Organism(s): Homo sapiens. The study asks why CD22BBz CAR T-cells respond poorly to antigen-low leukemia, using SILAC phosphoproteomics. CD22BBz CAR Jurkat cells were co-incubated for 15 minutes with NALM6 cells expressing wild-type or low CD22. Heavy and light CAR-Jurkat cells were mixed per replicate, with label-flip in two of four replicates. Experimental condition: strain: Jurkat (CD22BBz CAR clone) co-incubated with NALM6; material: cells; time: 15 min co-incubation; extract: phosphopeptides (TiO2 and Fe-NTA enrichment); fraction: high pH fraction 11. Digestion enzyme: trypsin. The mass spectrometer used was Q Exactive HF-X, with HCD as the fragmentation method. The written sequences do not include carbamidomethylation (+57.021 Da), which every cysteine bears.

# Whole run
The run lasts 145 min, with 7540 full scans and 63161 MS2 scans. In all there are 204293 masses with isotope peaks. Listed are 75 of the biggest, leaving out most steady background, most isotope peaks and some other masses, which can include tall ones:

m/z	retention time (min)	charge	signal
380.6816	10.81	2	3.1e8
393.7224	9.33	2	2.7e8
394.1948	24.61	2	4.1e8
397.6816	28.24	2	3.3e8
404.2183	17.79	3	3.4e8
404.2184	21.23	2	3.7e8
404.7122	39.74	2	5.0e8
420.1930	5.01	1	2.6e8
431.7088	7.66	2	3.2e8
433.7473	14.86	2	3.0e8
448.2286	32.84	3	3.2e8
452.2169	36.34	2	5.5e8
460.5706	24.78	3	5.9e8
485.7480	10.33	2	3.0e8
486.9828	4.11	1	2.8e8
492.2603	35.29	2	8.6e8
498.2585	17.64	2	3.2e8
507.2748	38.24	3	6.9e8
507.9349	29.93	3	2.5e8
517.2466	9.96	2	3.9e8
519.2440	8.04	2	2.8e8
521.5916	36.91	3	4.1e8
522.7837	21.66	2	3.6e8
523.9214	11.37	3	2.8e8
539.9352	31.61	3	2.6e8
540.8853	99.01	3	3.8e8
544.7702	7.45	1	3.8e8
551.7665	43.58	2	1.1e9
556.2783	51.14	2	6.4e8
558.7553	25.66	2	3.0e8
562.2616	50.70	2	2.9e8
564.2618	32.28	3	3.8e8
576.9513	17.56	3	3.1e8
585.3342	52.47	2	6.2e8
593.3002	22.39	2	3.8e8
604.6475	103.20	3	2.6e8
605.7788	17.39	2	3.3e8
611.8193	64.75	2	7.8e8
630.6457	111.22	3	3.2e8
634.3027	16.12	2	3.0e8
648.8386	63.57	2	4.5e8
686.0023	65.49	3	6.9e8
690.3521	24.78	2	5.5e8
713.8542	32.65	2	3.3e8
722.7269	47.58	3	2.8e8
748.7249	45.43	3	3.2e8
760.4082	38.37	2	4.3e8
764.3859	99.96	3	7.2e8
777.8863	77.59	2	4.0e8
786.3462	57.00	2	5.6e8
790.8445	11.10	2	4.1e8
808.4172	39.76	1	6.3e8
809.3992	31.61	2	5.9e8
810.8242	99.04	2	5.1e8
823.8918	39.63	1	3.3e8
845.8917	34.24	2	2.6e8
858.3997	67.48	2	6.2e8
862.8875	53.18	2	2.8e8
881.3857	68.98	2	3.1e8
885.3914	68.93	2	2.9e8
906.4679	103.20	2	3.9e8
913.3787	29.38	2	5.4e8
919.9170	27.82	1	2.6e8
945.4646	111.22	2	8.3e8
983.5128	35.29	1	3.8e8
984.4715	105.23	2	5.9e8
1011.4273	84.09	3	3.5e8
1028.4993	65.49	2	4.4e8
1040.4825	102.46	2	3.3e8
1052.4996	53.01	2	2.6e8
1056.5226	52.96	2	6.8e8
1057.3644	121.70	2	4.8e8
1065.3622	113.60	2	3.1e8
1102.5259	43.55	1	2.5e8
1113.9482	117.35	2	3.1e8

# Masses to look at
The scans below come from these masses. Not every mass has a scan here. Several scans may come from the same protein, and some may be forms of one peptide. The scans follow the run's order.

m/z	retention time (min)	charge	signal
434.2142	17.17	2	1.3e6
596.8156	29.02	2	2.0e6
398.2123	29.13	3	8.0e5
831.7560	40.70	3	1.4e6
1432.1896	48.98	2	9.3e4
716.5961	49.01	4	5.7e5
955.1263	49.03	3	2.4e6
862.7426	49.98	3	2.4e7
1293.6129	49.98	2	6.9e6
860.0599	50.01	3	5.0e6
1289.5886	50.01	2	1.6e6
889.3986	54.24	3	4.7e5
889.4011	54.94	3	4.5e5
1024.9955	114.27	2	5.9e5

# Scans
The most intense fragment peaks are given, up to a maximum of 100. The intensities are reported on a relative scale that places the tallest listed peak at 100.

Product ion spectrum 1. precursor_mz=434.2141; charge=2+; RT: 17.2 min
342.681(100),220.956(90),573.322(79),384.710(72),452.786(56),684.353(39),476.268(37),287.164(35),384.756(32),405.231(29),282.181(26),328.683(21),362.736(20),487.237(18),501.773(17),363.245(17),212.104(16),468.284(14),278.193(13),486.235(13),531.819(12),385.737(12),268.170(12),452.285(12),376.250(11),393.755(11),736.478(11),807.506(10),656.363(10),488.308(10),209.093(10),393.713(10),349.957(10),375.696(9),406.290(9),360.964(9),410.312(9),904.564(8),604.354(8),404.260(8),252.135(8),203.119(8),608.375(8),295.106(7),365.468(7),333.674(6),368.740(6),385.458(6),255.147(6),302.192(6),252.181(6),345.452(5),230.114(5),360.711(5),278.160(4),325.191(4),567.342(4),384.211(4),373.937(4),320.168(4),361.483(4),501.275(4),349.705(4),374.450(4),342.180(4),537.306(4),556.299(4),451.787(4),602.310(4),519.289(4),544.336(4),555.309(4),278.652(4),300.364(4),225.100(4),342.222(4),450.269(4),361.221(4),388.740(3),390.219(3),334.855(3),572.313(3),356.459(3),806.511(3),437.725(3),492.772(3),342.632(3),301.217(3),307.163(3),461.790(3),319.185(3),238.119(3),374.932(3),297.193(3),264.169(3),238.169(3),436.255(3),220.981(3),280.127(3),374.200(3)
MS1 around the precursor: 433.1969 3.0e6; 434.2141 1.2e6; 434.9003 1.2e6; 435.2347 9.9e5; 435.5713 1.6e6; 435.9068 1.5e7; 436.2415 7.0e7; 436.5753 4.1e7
Proposed sequence: LT(+79.97)PAHSR(+6.02) (0.99)
Peak identities:
268.170 y2
405.231 y3
476.268 y4
573.322 y5
287.164 y5^2
295.106 b2
555.309 y5-H2O
556.299 y5-NH3
278.160 y5-H2O^2
278.652 y5-NH3^2
656.363 y6-H3PO4
328.683 y6-H3PO4^2

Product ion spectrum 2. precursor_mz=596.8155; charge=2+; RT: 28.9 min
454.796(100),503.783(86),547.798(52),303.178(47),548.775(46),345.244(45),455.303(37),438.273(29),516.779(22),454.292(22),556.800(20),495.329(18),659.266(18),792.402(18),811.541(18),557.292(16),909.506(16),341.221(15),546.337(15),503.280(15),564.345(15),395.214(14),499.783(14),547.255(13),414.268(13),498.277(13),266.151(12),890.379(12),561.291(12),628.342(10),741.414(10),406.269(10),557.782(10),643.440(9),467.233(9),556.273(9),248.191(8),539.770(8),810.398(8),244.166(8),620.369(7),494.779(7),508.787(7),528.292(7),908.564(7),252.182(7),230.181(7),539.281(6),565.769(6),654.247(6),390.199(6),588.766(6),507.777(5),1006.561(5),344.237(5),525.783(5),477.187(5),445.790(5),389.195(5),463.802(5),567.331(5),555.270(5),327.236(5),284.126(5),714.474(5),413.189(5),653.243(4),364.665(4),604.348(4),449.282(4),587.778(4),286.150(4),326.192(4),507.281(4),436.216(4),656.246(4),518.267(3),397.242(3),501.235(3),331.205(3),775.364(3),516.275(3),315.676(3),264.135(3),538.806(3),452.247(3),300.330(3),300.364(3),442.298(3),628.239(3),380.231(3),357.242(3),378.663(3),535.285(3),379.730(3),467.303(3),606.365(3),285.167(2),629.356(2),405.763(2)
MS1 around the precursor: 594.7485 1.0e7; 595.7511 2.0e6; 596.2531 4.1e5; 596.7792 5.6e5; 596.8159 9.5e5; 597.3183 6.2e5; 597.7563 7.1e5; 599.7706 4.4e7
Proposed sequence: GEPPAPK(+4.03)S(+79.97)PPK(+4.03) (0.99)
Peak identities:
248.191 y2
345.244 y3
741.414 y6
909.506 y8
1006.561 y9
503.783 y9^2
284.126 b3
230.181 y2-H2O
327.236 y3-H2O
414.268 y4-H3PO4
643.440 y6-H3PO4
714.474 y7-H3PO4
406.269 y8-H3PO4^2
454.796 y9-H3PO4^2
494.779 y9-H2O^2
266.151 int. PPA

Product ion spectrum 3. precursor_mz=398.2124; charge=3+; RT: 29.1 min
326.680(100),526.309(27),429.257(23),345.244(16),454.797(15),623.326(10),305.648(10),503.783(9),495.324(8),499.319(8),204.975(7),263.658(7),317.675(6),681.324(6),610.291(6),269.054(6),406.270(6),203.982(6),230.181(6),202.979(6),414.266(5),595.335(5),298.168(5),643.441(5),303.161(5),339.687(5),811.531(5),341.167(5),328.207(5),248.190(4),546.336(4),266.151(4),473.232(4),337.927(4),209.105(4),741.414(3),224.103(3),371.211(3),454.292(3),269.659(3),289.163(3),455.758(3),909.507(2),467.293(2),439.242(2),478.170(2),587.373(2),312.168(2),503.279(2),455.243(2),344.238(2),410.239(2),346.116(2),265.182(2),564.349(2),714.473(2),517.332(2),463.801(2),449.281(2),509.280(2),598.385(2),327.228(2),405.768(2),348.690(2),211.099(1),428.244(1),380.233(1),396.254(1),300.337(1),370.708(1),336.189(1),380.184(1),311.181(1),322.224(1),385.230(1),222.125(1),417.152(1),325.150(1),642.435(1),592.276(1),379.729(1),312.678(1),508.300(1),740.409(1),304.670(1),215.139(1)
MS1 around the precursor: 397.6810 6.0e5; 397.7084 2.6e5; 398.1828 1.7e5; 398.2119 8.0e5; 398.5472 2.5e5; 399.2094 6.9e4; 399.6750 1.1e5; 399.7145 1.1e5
Same neutral mass as scan 2, at another charge and at about the same time. Shared peaks include scan 2's y2, y3, y6, y8 and y9^2.
Proposed sequence: GEPPAPK(+4.03)S(+79.97)PPK(+4.03) (0.99)
Peak identities:
248.190 y2
345.244 y3
741.414 y6
371.211 y6^2
909.507 y8
503.783 y9^2
336.189 y9^3
230.181 y2-H2O
414.266 y4-H3PO4
643.441 y6-H3PO4
322.224 y6-H3PO4^2
714.473 y7-H3PO4
811.531 y8-H3PO4
406.270 y8-H3PO4^2
454.797 y9-H3PO4^2

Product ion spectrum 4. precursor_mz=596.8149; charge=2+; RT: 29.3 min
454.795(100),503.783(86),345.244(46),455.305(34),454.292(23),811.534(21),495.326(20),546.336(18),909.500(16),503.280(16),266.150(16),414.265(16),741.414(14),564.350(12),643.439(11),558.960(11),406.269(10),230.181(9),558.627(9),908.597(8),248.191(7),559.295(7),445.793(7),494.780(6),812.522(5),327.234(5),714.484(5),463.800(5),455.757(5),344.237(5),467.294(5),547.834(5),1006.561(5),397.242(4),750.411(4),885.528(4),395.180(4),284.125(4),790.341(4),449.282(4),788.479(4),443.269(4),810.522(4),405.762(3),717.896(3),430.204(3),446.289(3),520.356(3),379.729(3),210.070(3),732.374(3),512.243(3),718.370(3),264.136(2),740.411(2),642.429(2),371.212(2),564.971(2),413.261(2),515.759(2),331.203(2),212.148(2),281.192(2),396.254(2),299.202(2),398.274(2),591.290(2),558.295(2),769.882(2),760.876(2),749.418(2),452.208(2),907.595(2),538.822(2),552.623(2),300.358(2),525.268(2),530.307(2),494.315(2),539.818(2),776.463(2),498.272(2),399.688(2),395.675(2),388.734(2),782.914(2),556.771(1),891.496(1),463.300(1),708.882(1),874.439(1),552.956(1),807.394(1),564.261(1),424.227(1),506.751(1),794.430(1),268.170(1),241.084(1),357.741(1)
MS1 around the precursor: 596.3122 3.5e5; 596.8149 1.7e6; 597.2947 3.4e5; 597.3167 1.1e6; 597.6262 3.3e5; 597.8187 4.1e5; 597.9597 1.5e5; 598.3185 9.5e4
Same neutral mass as scan 3, in a different charge state and at about the same time. The peaks in common include that scan's y2, y3, y6, y6^2, y8 and y9^2.
Proposed sequence: GEPPAPK(+4.03)S(+79.97)PPK(+4.03) (0.99)
Peak identities:
248.191 y2
345.244 y3
512.243 y4
741.414 y6
371.212 y6^2
909.500 y8
1006.561 y9
503.783 y9^2
284.125 b3
230.181 y2-H2O
327.234 y3-H2O
414.265 y4-H3PO4
643.439 y6-H3PO4
357.741 y7-H3PO4^2
811.534 y8-H3PO4
891.496 y8-H2O
406.269 y8-H3PO4^2
454.795 y9-H3PO4^2
494.780 y9-H2O^2
559.295 y10-H2O^2
750.411 b8-H3PO4
266.150 int. PPA
398.274 int. PAPK(+4.03)
495.326 int. PPAPK(+4.03)

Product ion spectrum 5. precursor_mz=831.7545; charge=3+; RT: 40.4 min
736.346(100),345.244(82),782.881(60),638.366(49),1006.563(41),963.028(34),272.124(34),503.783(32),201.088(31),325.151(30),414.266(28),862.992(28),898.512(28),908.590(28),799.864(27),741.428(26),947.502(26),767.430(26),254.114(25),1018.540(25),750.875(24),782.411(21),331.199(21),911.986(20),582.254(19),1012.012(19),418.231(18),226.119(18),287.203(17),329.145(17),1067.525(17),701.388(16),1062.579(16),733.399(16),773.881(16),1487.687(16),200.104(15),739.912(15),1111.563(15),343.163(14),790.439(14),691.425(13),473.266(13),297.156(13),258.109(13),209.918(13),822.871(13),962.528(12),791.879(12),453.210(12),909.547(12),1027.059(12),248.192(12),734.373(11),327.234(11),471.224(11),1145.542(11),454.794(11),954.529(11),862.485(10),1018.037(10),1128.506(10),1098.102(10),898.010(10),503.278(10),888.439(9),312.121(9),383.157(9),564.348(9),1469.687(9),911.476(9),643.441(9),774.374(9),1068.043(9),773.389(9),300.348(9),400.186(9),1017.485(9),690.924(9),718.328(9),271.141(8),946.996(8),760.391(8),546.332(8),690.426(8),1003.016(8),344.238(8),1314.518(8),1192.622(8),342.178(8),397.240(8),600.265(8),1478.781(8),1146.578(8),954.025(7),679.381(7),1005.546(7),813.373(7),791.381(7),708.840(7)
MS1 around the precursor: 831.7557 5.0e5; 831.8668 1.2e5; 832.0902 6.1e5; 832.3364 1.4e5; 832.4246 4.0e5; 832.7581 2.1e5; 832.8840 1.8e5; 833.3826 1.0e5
Compared with scan 2, the neutral mass is about 1300.63 Da heavier. Recurring here: scan 2's y2, y3, y6, y9 and y9^2.
Proposed sequence: EAAAQEAGADTPGK(+4.03)GEPPAPK(+4.03)S(+79.97)PPK(+4.03) (0.99)
Peak identities:
248.192 y2
345.244 y3
741.428 y6
1006.563 y9
503.783 y9^2
1192.622 y11
739.912 y14^2
790.439 y15^2
911.986 y18^2
947.502 y19^2
1012.012 y20^2
1111.563 y22^2
201.088 b2
272.124 b3
343.163 b4
471.224 b5
600.265 b6
1487.687 b16
327.234 y3-H2O
414.266 y4-H3PO4
643.441 y6-H3PO4
908.590 y9-H3PO4
454.794 y9-H3PO4^2
690.924 y14-H3PO4^2
862.992 y18-H3PO4^2
898.512 y19-H3PO4^2
963.028 y20-H3PO4^2
1003.016 y20-H2O^2
1027.059 y21-H3PO4^2
1067.525 y21-NH3^2
1062.579 y22-H3PO4^2
1098.102 y23-H3PO4^2
254.114 b3-H2O
325.151 b4-H2O
453.210 b5-H2O
582.254 b6-H2O
1469.687 b16-H2O
200.104 int. AQ
258.109 int. QE
271.141 int. AAQ
287.203 int. PGK(+4.03)
329.145 int. AQE
342.178 int. AAAQ
400.186 int. AAQE
473.266 int. PGK(+4.03)GE
691.425 y14-H3PO4^2 iso1

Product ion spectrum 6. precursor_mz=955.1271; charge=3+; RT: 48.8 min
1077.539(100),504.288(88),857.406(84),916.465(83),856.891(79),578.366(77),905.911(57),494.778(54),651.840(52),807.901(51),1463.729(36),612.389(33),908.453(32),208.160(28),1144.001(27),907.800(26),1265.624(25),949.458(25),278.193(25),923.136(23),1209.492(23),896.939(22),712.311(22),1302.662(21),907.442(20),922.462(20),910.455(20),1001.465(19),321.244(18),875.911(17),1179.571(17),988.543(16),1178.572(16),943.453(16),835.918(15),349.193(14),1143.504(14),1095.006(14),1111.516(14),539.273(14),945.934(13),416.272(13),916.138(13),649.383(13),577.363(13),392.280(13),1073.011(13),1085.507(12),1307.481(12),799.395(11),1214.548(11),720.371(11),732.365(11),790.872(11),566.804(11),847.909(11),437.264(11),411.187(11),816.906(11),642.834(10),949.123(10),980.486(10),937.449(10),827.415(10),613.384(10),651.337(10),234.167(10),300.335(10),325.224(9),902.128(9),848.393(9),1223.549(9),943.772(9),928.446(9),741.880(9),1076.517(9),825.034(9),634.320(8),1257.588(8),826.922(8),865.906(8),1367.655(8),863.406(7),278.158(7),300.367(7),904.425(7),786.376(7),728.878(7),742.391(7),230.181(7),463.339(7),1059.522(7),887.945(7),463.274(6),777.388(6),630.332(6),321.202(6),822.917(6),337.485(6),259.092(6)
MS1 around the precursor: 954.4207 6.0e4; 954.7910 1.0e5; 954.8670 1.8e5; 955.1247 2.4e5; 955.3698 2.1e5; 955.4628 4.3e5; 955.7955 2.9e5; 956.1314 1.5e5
Proposed sequence: DR(+6.02)APK(+4.03)PPTDGSTS(+79.97)PTSTPSEDQEALGK(+4.03) (0.90); else DR(+6.02)APK(+4.03)PPTDGST(+79.97)SPTSTPSEDQEALGK(+4.03) (0.05)
The site of the modification is ambiguous.
Peak identities (first sequence):
208.160 y2
321.244 y3
392.280 y4
649.383 y6
980.486 y9
1077.539 y10
539.273 y10^2
1265.624 y12
1463.729 y14
732.365 y14^2
1143.504 y22^2
278.158 b2
349.193 b3
578.366 b5
437.264 b8^2
988.543 b9
494.778 b9^2
566.804 b11^2
1059.522 y10-H2O
1302.662 b13-H3PO4
651.840 b13-H3PO4^2
790.872 b15-H2O^2
321.202 a3
922.462 precursor-H3PO4^3
949.123 precursor-H2O^3
949.458 precursor-NH3^3
411.187 int. PPTD
463.339 int. R(+6.02)APK(+4.03)
1144.001 y22^2 iso1

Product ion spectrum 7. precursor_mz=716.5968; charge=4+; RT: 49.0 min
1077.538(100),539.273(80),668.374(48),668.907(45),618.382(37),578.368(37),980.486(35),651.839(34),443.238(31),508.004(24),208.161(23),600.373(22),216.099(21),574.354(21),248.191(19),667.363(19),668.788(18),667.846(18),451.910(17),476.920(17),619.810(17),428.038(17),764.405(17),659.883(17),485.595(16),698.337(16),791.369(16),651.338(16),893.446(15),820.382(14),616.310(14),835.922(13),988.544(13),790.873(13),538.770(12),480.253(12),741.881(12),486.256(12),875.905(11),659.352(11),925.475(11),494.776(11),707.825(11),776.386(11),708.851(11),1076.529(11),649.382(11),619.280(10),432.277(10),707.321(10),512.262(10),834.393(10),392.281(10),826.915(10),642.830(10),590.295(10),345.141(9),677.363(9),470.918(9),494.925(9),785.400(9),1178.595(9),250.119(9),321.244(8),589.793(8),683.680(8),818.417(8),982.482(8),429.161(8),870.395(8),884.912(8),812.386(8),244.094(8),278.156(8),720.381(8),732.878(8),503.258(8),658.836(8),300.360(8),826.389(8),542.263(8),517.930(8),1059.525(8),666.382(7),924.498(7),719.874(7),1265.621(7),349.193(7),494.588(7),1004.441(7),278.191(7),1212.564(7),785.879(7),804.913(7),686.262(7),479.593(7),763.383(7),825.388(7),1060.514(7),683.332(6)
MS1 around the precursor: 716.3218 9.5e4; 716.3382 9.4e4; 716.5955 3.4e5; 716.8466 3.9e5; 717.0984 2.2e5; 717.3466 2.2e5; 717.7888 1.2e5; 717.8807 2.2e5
The same neutral mass as scan 6, at another charge and at about the same time. Recurring here: scan 6's y2, y3, y4, y6, y9, y10, y10^2 and y12.
Proposed sequence: DR(+6.02)APK(+4.03)PPTDGSTS(+79.97)PTSTPSEDQEALGK(+4.03) (0.60); else DR(+6.02)APK(+4.03)PPTDGS(+79.97)TSPTSTPSEDQEALGK(+4.03) (0.30); else DR(+6.02)APK(+4.03)PPTDGST(+79.97)SPTSTPSEDQEALGK(+4.03) (0.05)
The site of the modification is ambiguous.
Peak identities (first sequence):
208.161 y2
321.244 y3
392.281 y4
649.382 y6
764.405 y7
893.446 y8
980.486 y9
1077.538 y10
539.273 y10^2
1178.595 y11
589.793 y11^2
1265.621 y12
278.156 b2
349.193 b3
578.368 b5
988.544 b9
494.776 b9^2
1059.525 y10-H2O
1060.514 y10-NH3
486.256 b9-NH3^2
651.839 b13-H3PO4^2
790.873 b15-H2O^2
791.369 b15-NH3^2
834.393 b16-H2O^2
884.912 b17-H2O^2
429.161 int. PSED
686.262 int. PSEDQE
590.295 y11^2 iso1

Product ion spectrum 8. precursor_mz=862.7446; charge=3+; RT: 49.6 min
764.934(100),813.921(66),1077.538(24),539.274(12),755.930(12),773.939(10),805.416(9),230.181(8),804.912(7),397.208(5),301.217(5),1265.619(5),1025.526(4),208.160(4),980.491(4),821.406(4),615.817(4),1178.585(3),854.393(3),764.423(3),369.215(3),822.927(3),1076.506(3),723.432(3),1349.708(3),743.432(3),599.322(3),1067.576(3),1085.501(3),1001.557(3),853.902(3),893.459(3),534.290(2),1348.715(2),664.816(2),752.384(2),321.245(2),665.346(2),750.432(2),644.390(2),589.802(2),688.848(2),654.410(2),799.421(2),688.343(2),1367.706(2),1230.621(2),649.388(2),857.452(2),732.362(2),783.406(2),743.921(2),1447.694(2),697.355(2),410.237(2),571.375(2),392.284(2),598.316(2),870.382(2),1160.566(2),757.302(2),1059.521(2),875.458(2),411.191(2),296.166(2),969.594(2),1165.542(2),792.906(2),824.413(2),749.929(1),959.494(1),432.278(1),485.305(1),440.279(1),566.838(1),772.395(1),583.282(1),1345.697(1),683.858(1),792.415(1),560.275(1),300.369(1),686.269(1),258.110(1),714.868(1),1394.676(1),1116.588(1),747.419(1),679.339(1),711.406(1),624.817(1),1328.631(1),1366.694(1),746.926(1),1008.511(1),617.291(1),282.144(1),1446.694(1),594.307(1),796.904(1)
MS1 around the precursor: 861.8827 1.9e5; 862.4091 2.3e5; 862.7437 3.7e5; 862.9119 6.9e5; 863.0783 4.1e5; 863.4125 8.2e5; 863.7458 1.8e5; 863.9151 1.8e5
Compared with scan 6, this peptide measures about 277.15 Da lighter. Shared peaks include scan 6's y3, y4, y6, y9, y10, y10^2, y12 and y14^2. Moved by the same mass: that scan's b5 to 301.217 (b3 here), b9 to 711.406 (b7 here).
Proposed sequence: APK(+4.03)PPTDGSTS(+79.97)PTSTPSEDQEALGK(+4.03) (0.65); else APK(+4.03)PPTDGS(+79.97)TSPTSTPSEDQEALGK(+4.03) (0.20); else APK(+4.03)PPTDGST(+79.97)SPTSTPSEDQEALGK(+4.03) (0.10)
The site of the modification is ambiguous.
Peak identities (first sequence):
208.160 y2
321.245 y3
392.284 y4
649.388 y6
764.423 y7
893.459 y8
980.491 y9
1077.538 y10
539.274 y10^2
1178.585 y11
589.802 y11^2
1265.619 y12
732.362 y14^2
301.217 b3
711.406 b7
875.458 y8-H2O
1059.521 y10-H2O
1160.566 y11-H2O
1446.694 y14-NH3
1025.526 b11-H3PO4
1447.694 y14-NH3 iso1

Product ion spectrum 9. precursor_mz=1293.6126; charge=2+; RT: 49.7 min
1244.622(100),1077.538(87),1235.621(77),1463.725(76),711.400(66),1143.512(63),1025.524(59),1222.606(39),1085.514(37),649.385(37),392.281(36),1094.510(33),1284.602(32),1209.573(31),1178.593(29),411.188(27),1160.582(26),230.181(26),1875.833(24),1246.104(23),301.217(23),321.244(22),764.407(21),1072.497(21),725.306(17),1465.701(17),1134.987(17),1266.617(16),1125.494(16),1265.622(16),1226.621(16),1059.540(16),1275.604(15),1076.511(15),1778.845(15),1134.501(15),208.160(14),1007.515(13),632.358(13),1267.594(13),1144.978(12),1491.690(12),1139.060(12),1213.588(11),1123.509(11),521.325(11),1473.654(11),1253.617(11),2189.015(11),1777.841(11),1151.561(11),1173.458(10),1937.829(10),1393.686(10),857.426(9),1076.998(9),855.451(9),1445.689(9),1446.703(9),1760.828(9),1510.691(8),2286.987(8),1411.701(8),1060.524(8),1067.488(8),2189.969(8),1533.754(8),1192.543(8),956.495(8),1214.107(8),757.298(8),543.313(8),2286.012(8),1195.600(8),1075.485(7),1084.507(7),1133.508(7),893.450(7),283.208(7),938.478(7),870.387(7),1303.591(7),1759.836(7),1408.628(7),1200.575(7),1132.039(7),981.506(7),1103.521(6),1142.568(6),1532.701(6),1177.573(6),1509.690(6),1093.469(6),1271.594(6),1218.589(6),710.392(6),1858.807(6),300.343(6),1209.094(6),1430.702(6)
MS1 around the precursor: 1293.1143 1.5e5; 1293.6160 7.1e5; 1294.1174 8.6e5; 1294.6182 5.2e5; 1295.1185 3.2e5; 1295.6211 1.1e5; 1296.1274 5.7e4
Compared with scan 6, this peptide measures about 277.15 Da lighter. Recurring here: scan 6's y2, y3, y4, y6, y10, y12, y14 and y22^2. Moved by the same mass: that scan's b5 to 301.217 (b3 here), b9 to 711.400 (b7 here).
Proposed sequence: APK(+4.03)PPTDGSTS(+79.97)PTSTPSEDQEALGK(+4.03) (0.98)
Peak identities:
208.160 y2
321.244 y3
392.281 y4
521.325 y5
649.385 y6
764.407 y7
893.450 y8
1077.538 y10
1178.593 y11
1265.622 y12
1463.725 y14
1875.833 y18
2286.012 y22
1143.512 y22^2
1209.573 y23^2
301.217 b3
711.400 b7
855.451 b9
956.495 b10
1123.509 b11
1408.628 b14
1509.690 b15
1937.829 b19
1133.508 b22^2
632.358 y6-NH3
1059.540 y10-H2O
1060.524 y10-NH3
1160.582 y11-H2O
1445.689 y14-H2O
1446.703 y14-NH3
1777.841 y18-H3PO4
1858.807 y18-NH3
1094.510 y22-H3PO4^2
1134.501 y22-H2O^2
1134.987 y22-NH3^2
1200.575 y23-H2O^2
1209.094 y24-H3PO4^2
283.208 b3-H2O
938.478 b10-H2O
1025.524 b11-H3PO4
1303.591 b13-H2O
1411.701 b15-H3PO4
1491.690 b15-H2O
1084.507 b22-H3PO4^2
1244.622 precursor-H3PO4^2
1284.602 precursor-H2O^2
230.181 int. PK(+4.03)
411.188 int. PPTD
1266.617 y12 iso1
1510.691 b15 iso1
1778.845 y18-H3PO4 iso1

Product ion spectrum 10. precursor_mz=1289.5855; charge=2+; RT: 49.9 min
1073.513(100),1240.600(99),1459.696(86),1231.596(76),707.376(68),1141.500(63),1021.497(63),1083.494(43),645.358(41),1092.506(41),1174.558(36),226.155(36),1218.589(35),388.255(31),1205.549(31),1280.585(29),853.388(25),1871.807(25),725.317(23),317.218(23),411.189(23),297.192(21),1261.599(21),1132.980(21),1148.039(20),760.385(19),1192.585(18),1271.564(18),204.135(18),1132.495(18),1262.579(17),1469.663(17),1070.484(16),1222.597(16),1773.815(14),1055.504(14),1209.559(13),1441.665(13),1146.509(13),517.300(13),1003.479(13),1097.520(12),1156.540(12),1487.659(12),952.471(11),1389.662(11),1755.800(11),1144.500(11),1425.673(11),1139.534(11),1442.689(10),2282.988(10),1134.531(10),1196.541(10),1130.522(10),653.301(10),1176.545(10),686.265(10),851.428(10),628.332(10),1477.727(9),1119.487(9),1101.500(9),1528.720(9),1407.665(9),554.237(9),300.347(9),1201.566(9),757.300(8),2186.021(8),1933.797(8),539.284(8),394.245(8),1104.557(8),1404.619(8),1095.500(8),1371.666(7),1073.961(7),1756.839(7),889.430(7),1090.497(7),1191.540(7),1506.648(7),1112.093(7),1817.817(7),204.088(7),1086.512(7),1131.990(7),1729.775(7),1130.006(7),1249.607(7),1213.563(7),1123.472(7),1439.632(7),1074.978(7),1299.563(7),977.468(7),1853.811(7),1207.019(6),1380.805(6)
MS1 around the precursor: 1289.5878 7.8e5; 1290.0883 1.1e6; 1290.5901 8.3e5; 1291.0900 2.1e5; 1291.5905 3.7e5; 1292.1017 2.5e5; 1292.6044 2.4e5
Proposed sequence: APKPPTDGSTS(+79.97)PTSTPSEDQEALGK (0.98)
Peak identities:
204.135 y2
317.218 y3
388.255 y4
517.300 y5
645.358 y6
760.385 y7
889.430 y8
1073.513 y10
1174.558 y11
1261.599 y12
1459.696 y14
1871.807 y18
1141.500 y22^2
1205.549 y23^2
297.192 b3
394.245 b4
707.376 b7
851.428 b9
952.471 b10
1119.487 b11
1404.619 b14
1933.797 b19
628.332 y6-NH3
1055.504 y10-H2O
1156.540 y11-H2O
1441.665 y14-H2O
1442.689 y14-NH3
1528.720 y15-H3PO4
1773.815 y18-H3PO4
1853.811 y18-H2O
1092.506 y22-H3PO4^2
1132.495 y22-H2O^2
1132.980 y22-NH3^2
1196.541 y23-H2O^2
1021.497 b11-H3PO4
1299.563 b13-H2O
1407.665 b15-H3PO4
1487.659 b15-H2O
1240.600 precursor-H3PO4^2
1280.585 precursor-H2O^2
226.155 int. PK
411.189 int. PPTD
686.265 int. PSEDQE

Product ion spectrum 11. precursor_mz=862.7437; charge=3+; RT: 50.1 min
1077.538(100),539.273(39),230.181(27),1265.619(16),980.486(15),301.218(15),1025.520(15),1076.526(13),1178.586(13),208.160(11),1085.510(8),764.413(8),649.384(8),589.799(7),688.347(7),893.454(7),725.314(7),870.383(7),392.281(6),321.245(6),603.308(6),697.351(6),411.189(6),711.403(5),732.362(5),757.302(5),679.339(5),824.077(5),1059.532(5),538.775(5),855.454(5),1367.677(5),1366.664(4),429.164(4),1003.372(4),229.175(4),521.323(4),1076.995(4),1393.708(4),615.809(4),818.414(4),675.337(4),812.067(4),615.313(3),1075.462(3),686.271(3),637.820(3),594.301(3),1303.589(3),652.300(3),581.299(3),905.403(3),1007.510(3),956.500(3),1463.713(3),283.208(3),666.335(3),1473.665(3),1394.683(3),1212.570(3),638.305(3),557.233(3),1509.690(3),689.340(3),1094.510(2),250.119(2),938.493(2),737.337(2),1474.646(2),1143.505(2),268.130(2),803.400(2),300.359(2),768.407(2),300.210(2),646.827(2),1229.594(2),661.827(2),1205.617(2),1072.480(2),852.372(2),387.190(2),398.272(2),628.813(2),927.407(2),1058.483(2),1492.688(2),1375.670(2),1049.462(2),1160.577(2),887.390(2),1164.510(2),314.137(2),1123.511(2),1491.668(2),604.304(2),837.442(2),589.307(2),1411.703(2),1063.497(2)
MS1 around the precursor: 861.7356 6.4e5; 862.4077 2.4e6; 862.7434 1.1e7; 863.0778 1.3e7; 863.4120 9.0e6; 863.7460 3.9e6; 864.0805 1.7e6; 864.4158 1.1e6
Same neutral mass as scan 9, in a different charge state and at about the same time. Shared peaks include scan 9's y6, y7, y8, y10, y11, y12, y14 and y22^2.
Proposed sequence: APK(+4.03)PPTDGSTS(+79.97)PTSTPSEDQEALGK(+4.03) (0.95)
Peak identities:
208.160 y2
321.245 y3
392.281 y4
521.323 y5
649.384 y6
764.413 y7
893.454 y8
980.486 y9
1077.538 y10
539.273 y10^2
1178.586 y11
589.799 y11^2
1265.619 y12
1366.664 y13
1463.713 y14
732.362 y14^2
1143.505 y22^2
301.218 b3
398.272 b4
711.403 b7
855.454 b9
956.500 b10
1509.690 b15
1059.532 y10-H2O
1160.577 y11-H2O
1094.510 y22-H3PO4^2
283.208 b3-H2O
837.442 b9-H2O
938.493 b10-H2O
1025.520 b11-H3PO4
1303.589 b13-H2O
652.300 b13-H2O^2
1411.703 b15-H3PO4
1491.668 b15-H2O
230.181 int. PK(+4.03)
314.137 int. PTD
387.190 int. PTST
411.189 int. PPTD
429.164 int. PSED
1367.677 y13 iso1

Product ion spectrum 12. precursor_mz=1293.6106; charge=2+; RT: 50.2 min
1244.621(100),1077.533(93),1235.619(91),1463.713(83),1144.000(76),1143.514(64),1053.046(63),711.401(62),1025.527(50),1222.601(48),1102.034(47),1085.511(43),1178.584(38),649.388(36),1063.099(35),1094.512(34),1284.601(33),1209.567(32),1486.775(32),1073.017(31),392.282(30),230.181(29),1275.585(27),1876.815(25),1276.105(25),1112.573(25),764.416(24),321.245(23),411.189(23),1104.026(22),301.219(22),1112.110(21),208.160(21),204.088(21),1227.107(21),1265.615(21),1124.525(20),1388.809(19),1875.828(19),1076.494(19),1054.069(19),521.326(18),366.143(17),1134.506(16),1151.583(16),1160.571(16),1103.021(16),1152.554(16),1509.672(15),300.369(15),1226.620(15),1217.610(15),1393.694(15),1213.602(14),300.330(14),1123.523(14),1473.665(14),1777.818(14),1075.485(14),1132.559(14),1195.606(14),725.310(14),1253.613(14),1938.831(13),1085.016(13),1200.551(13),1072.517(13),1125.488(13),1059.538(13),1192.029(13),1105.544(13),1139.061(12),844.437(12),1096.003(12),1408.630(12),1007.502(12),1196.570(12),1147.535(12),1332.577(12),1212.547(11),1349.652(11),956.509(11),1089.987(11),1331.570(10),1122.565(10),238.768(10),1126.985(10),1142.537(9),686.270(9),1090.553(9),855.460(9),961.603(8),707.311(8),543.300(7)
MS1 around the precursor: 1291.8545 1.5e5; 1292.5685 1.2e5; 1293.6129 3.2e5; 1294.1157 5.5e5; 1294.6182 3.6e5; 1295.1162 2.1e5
The same neutral mass as scan 11, in a different charge state and at about the same time. Shared peaks include that scan's y5, y6, y7, y10, y11, y12, y14 and y22^2.
Proposed sequence: APK(+4.03)PPTDGSTS(+79.97)PTSTPSEDQEALGK(+4.03) (0.95)
Peak identities:
208.160 y2
321.245 y3
392.282 y4
521.326 y5
649.388 y6
764.416 y7
1077.533 y10
1178.584 y11
1265.615 y12
1463.713 y14
1875.828 y18
1143.514 y22^2
1209.567 y23^2
301.219 b3
711.401 b7
855.460 b9
956.509 b10
1408.630 b14
1509.672 b15
1059.538 y10-H2O
1160.571 y11-H2O
1349.652 y13-NH3
1777.818 y18-H3PO4
1094.512 y22-H3PO4^2
1134.506 y22-H2O^2
1200.551 y23-H2O^2
1025.527 b11-H3PO4
1122.565 b12-H3PO4
1244.621 precursor-H3PO4^2
1284.601 precursor-H2O^2
230.181 int. PK(+4.03)
411.189 int. PPTD
686.270 int. PSEDQE

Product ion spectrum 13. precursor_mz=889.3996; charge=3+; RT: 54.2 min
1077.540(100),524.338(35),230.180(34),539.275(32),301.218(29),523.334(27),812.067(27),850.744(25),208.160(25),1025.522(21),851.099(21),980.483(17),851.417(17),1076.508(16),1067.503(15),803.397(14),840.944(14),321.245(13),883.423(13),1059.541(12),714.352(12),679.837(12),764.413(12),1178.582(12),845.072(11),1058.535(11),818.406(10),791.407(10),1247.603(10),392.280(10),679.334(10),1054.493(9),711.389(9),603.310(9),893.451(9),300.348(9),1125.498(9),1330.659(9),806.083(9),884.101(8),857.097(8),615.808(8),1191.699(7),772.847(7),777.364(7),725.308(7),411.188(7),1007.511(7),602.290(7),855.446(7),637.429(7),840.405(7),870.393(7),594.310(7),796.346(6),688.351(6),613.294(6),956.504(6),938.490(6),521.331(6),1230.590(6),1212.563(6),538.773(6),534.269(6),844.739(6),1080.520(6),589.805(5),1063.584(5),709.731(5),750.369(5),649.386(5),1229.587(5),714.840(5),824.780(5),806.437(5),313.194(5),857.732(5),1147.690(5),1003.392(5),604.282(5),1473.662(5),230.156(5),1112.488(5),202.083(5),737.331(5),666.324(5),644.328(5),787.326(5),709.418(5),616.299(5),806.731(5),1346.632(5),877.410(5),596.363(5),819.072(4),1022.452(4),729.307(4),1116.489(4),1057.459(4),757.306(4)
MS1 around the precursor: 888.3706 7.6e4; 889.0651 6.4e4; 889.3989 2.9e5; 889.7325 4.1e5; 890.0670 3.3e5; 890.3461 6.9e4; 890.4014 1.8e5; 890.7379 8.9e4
Relative to scan 9, this peptide measures about 79.97 Da heavier. The peaks in common include scan 9's y3, y4, y5, y6, y7, y8, y10 and y11.
Proposed sequence: APK(+4.03)PPTDGSTS(+79.97)PTS(+79.97)TPSEDQEALGK(+4.03) (0.65); else APK(+4.03)PPTDGSTS(+79.97)PT(+79.97)STPSEDQEALGK(+4.03) (0.15); else APK(+4.03)PPTDGSTS(+79.97)PTST(+79.97)PSEDQEALGK(+4.03) (0.10)
The site of the modification is ambiguous.
Peak identities (first sequence):
208.160 y2
321.245 y3
392.280 y4
521.331 y5
649.386 y6
764.413 y7
893.451 y8
980.483 y9
1077.540 y10
539.275 y10^2
1178.582 y11
589.805 y11^2
301.218 b3
596.363 b6
711.389 b7
855.446 b9
956.504 b10
1059.541 y10-H2O
1247.603 y12-H3PO4
938.490 b10-H2O
1025.522 b11-H3PO4
411.188 int. PPTD

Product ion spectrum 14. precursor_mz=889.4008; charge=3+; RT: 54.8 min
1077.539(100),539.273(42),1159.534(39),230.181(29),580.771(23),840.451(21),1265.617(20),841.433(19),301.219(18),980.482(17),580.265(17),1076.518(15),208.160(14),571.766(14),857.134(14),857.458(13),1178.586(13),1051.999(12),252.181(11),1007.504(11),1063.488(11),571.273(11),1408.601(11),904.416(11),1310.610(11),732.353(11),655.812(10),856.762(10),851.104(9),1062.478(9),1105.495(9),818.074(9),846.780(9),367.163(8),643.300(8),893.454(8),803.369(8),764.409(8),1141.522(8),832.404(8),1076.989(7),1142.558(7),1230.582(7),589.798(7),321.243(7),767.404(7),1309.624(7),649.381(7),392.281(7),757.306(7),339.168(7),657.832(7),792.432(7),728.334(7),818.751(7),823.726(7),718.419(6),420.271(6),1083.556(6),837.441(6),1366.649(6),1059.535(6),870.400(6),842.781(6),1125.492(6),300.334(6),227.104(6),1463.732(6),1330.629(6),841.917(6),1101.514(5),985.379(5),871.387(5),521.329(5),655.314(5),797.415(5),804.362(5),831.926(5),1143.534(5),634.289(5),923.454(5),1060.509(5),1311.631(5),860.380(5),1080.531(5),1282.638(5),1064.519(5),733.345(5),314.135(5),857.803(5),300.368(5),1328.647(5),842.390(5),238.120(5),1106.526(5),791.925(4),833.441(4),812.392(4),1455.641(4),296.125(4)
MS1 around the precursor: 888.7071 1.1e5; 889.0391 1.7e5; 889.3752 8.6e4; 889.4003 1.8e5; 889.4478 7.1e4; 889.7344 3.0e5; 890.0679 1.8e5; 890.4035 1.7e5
Proposed sequence: APK(+4.03)PPTDGS(+79.97)TS(+79.97)PTSTPSEDQEALGK(+4.03) (0.40); else APK(+4.03)PPT(+79.97)DGSTS(+79.97)PTSTPSEDQEALGK(+4.03) (0.25); else APK(+4.03)PPTDGST(+79.97)S(+79.97)PTSTPSEDQEALGK(+4.03) (0.15); else APK(+4.03)PPTDGS(+79.97)T(+79.97)SPTSTPSEDQEALGK(+4.03) (0.10)
The site of the modification is ambiguous.
Peak identities (first sequence):
208.160 y2
321.243 y3
392.281 y4
521.329 y5
649.381 y6
764.409 y7
893.454 y8
980.482 y9
1077.539 y10
539.273 y10^2
1178.586 y11
589.798 y11^2
1265.617 y12
1463.732 y14
301.219 b3
1059.535 y10-H2O
1060.509 y10-NH3
837.441 b9-H3PO4
1105.495 b11-H3PO4
296.125 int. PTD-H2O
314.135 int. PTD
571.273 int. PTSTPS

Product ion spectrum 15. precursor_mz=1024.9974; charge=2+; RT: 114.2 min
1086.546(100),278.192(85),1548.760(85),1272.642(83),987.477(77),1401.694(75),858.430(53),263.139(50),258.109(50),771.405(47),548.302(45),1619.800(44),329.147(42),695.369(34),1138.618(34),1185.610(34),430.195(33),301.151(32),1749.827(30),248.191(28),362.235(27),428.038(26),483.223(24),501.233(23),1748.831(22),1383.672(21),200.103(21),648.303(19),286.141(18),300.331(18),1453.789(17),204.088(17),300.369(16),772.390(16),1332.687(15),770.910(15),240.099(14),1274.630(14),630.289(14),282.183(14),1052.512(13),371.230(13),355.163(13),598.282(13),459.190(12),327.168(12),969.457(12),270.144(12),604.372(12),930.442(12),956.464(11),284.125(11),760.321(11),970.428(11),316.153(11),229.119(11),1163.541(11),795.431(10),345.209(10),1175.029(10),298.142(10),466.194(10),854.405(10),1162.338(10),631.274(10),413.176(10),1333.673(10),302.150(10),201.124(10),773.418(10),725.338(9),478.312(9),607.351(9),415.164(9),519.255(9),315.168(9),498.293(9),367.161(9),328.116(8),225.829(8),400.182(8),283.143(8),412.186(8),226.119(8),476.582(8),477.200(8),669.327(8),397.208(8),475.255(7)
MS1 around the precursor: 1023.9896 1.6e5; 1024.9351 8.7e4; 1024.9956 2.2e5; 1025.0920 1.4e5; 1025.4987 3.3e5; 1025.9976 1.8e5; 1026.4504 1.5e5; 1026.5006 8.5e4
Proposed sequence: TAQEAFESVVEYFGENPK(+4.03) (0.99)
Peak identities:
248.191 y2
362.235 y3
548.302 y5
695.369 y6
858.430 y7
987.477 y8
1086.546 y9
1185.610 y10
1272.642 y11
1401.694 y12
1548.760 y13
1619.800 y14
1748.831 y15
301.151 b3
430.195 b4
501.233 b5
648.303 b6
345.209 y3-NH3
969.457 y8-H2O
1383.672 y12-H2O
930.442 y16-NH3^2
283.143 b3-H2O
284.125 b3-NH3
412.186 b4-H2O
483.223 b5-H2O
630.289 b6-H2O
631.274 b6-NH3
760.321 b7-NH3
200.103 int. AQ
201.124 int. VE-CO
229.119 int. VE
240.099 int. QE-H2O
258.109 int. QE
298.142 int. ESV-H2O
316.153 int. ESV
329.147 int. AQE
400.182 int. AQEA
477.200 int. EAFE
1749.827 y15 iso1

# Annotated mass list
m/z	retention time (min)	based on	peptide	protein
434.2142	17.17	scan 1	LT(+79.97)PAHSR(+6.02)	FMNL1
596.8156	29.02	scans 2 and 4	GEPPAPK(+4.03)S(+79.97)PPK(+4.03)	FMNL1
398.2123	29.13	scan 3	GEPPAPK(+4.03)S(+79.97)PPK(+4.03)	FMNL1
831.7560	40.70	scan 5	EAAAQEAGADTPGK(+4.03)GEPPAPK(+4.03)S(+79.97)PPK(+4.03)	FMNL1
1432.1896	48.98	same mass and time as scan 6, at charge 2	DR(+6.02)APK(+4.03)PPTDGSTS(+79.97)PTSTPSEDQEALGK(+4.03) (site uncertain)	KDM2B
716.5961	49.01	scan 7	DR(+6.02)APK(+4.03)PPTDGSTS(+79.97)PTSTPSEDQEALGK(+4.03) (site uncertain)	KDM2B
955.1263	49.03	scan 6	DR(+6.02)APK(+4.03)PPTDGSTS(+79.97)PTSTPSEDQEALGK(+4.03) (site uncertain)	KDM2B
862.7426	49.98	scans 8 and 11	APK(+4.03)PPTDGSTS(+79.97)PTSTPSEDQEALGK(+4.03)	KDM2B
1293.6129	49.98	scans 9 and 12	APK(+4.03)PPTDGSTS(+79.97)PTSTPSEDQEALGK(+4.03)	KDM2B
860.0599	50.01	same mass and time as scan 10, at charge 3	APKPPTDGSTS(+79.97)PTSTPSEDQEALGK	KDM2B
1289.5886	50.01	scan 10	APKPPTDGSTS(+79.97)PTSTPSEDQEALGK	KDM2B
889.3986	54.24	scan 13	APK(+4.03)PPTDGSTS(+79.97)PTS(+79.97)TPSEDQEALGK(+4.03) (site uncertain)	KDM2B
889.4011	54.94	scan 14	APK(+4.03)PPTDGS(+79.97)TS(+79.97)PTSTPSEDQEALGK(+4.03) (site uncertain)	KDM2B
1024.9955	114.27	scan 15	TAQEAFESVVEYFGENPK(+4.03)	FMNL1

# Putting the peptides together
- Scans 1, 2, 3, 4, 5 and 15: 4 peptides of Formin-like protein 1 (FMNL1, O95466). These scans cover residues 206-212, 962-979 and 1010-1034 of its 1100 residues.
- Scans 6, 7, 8, 9, 10, 11, 12, 13 and 14: 2 peptides of Lysine-specific demethylase 2B (KDM2B, Q8NHM5). These scans cover residues 433-459 of its 1336 residues.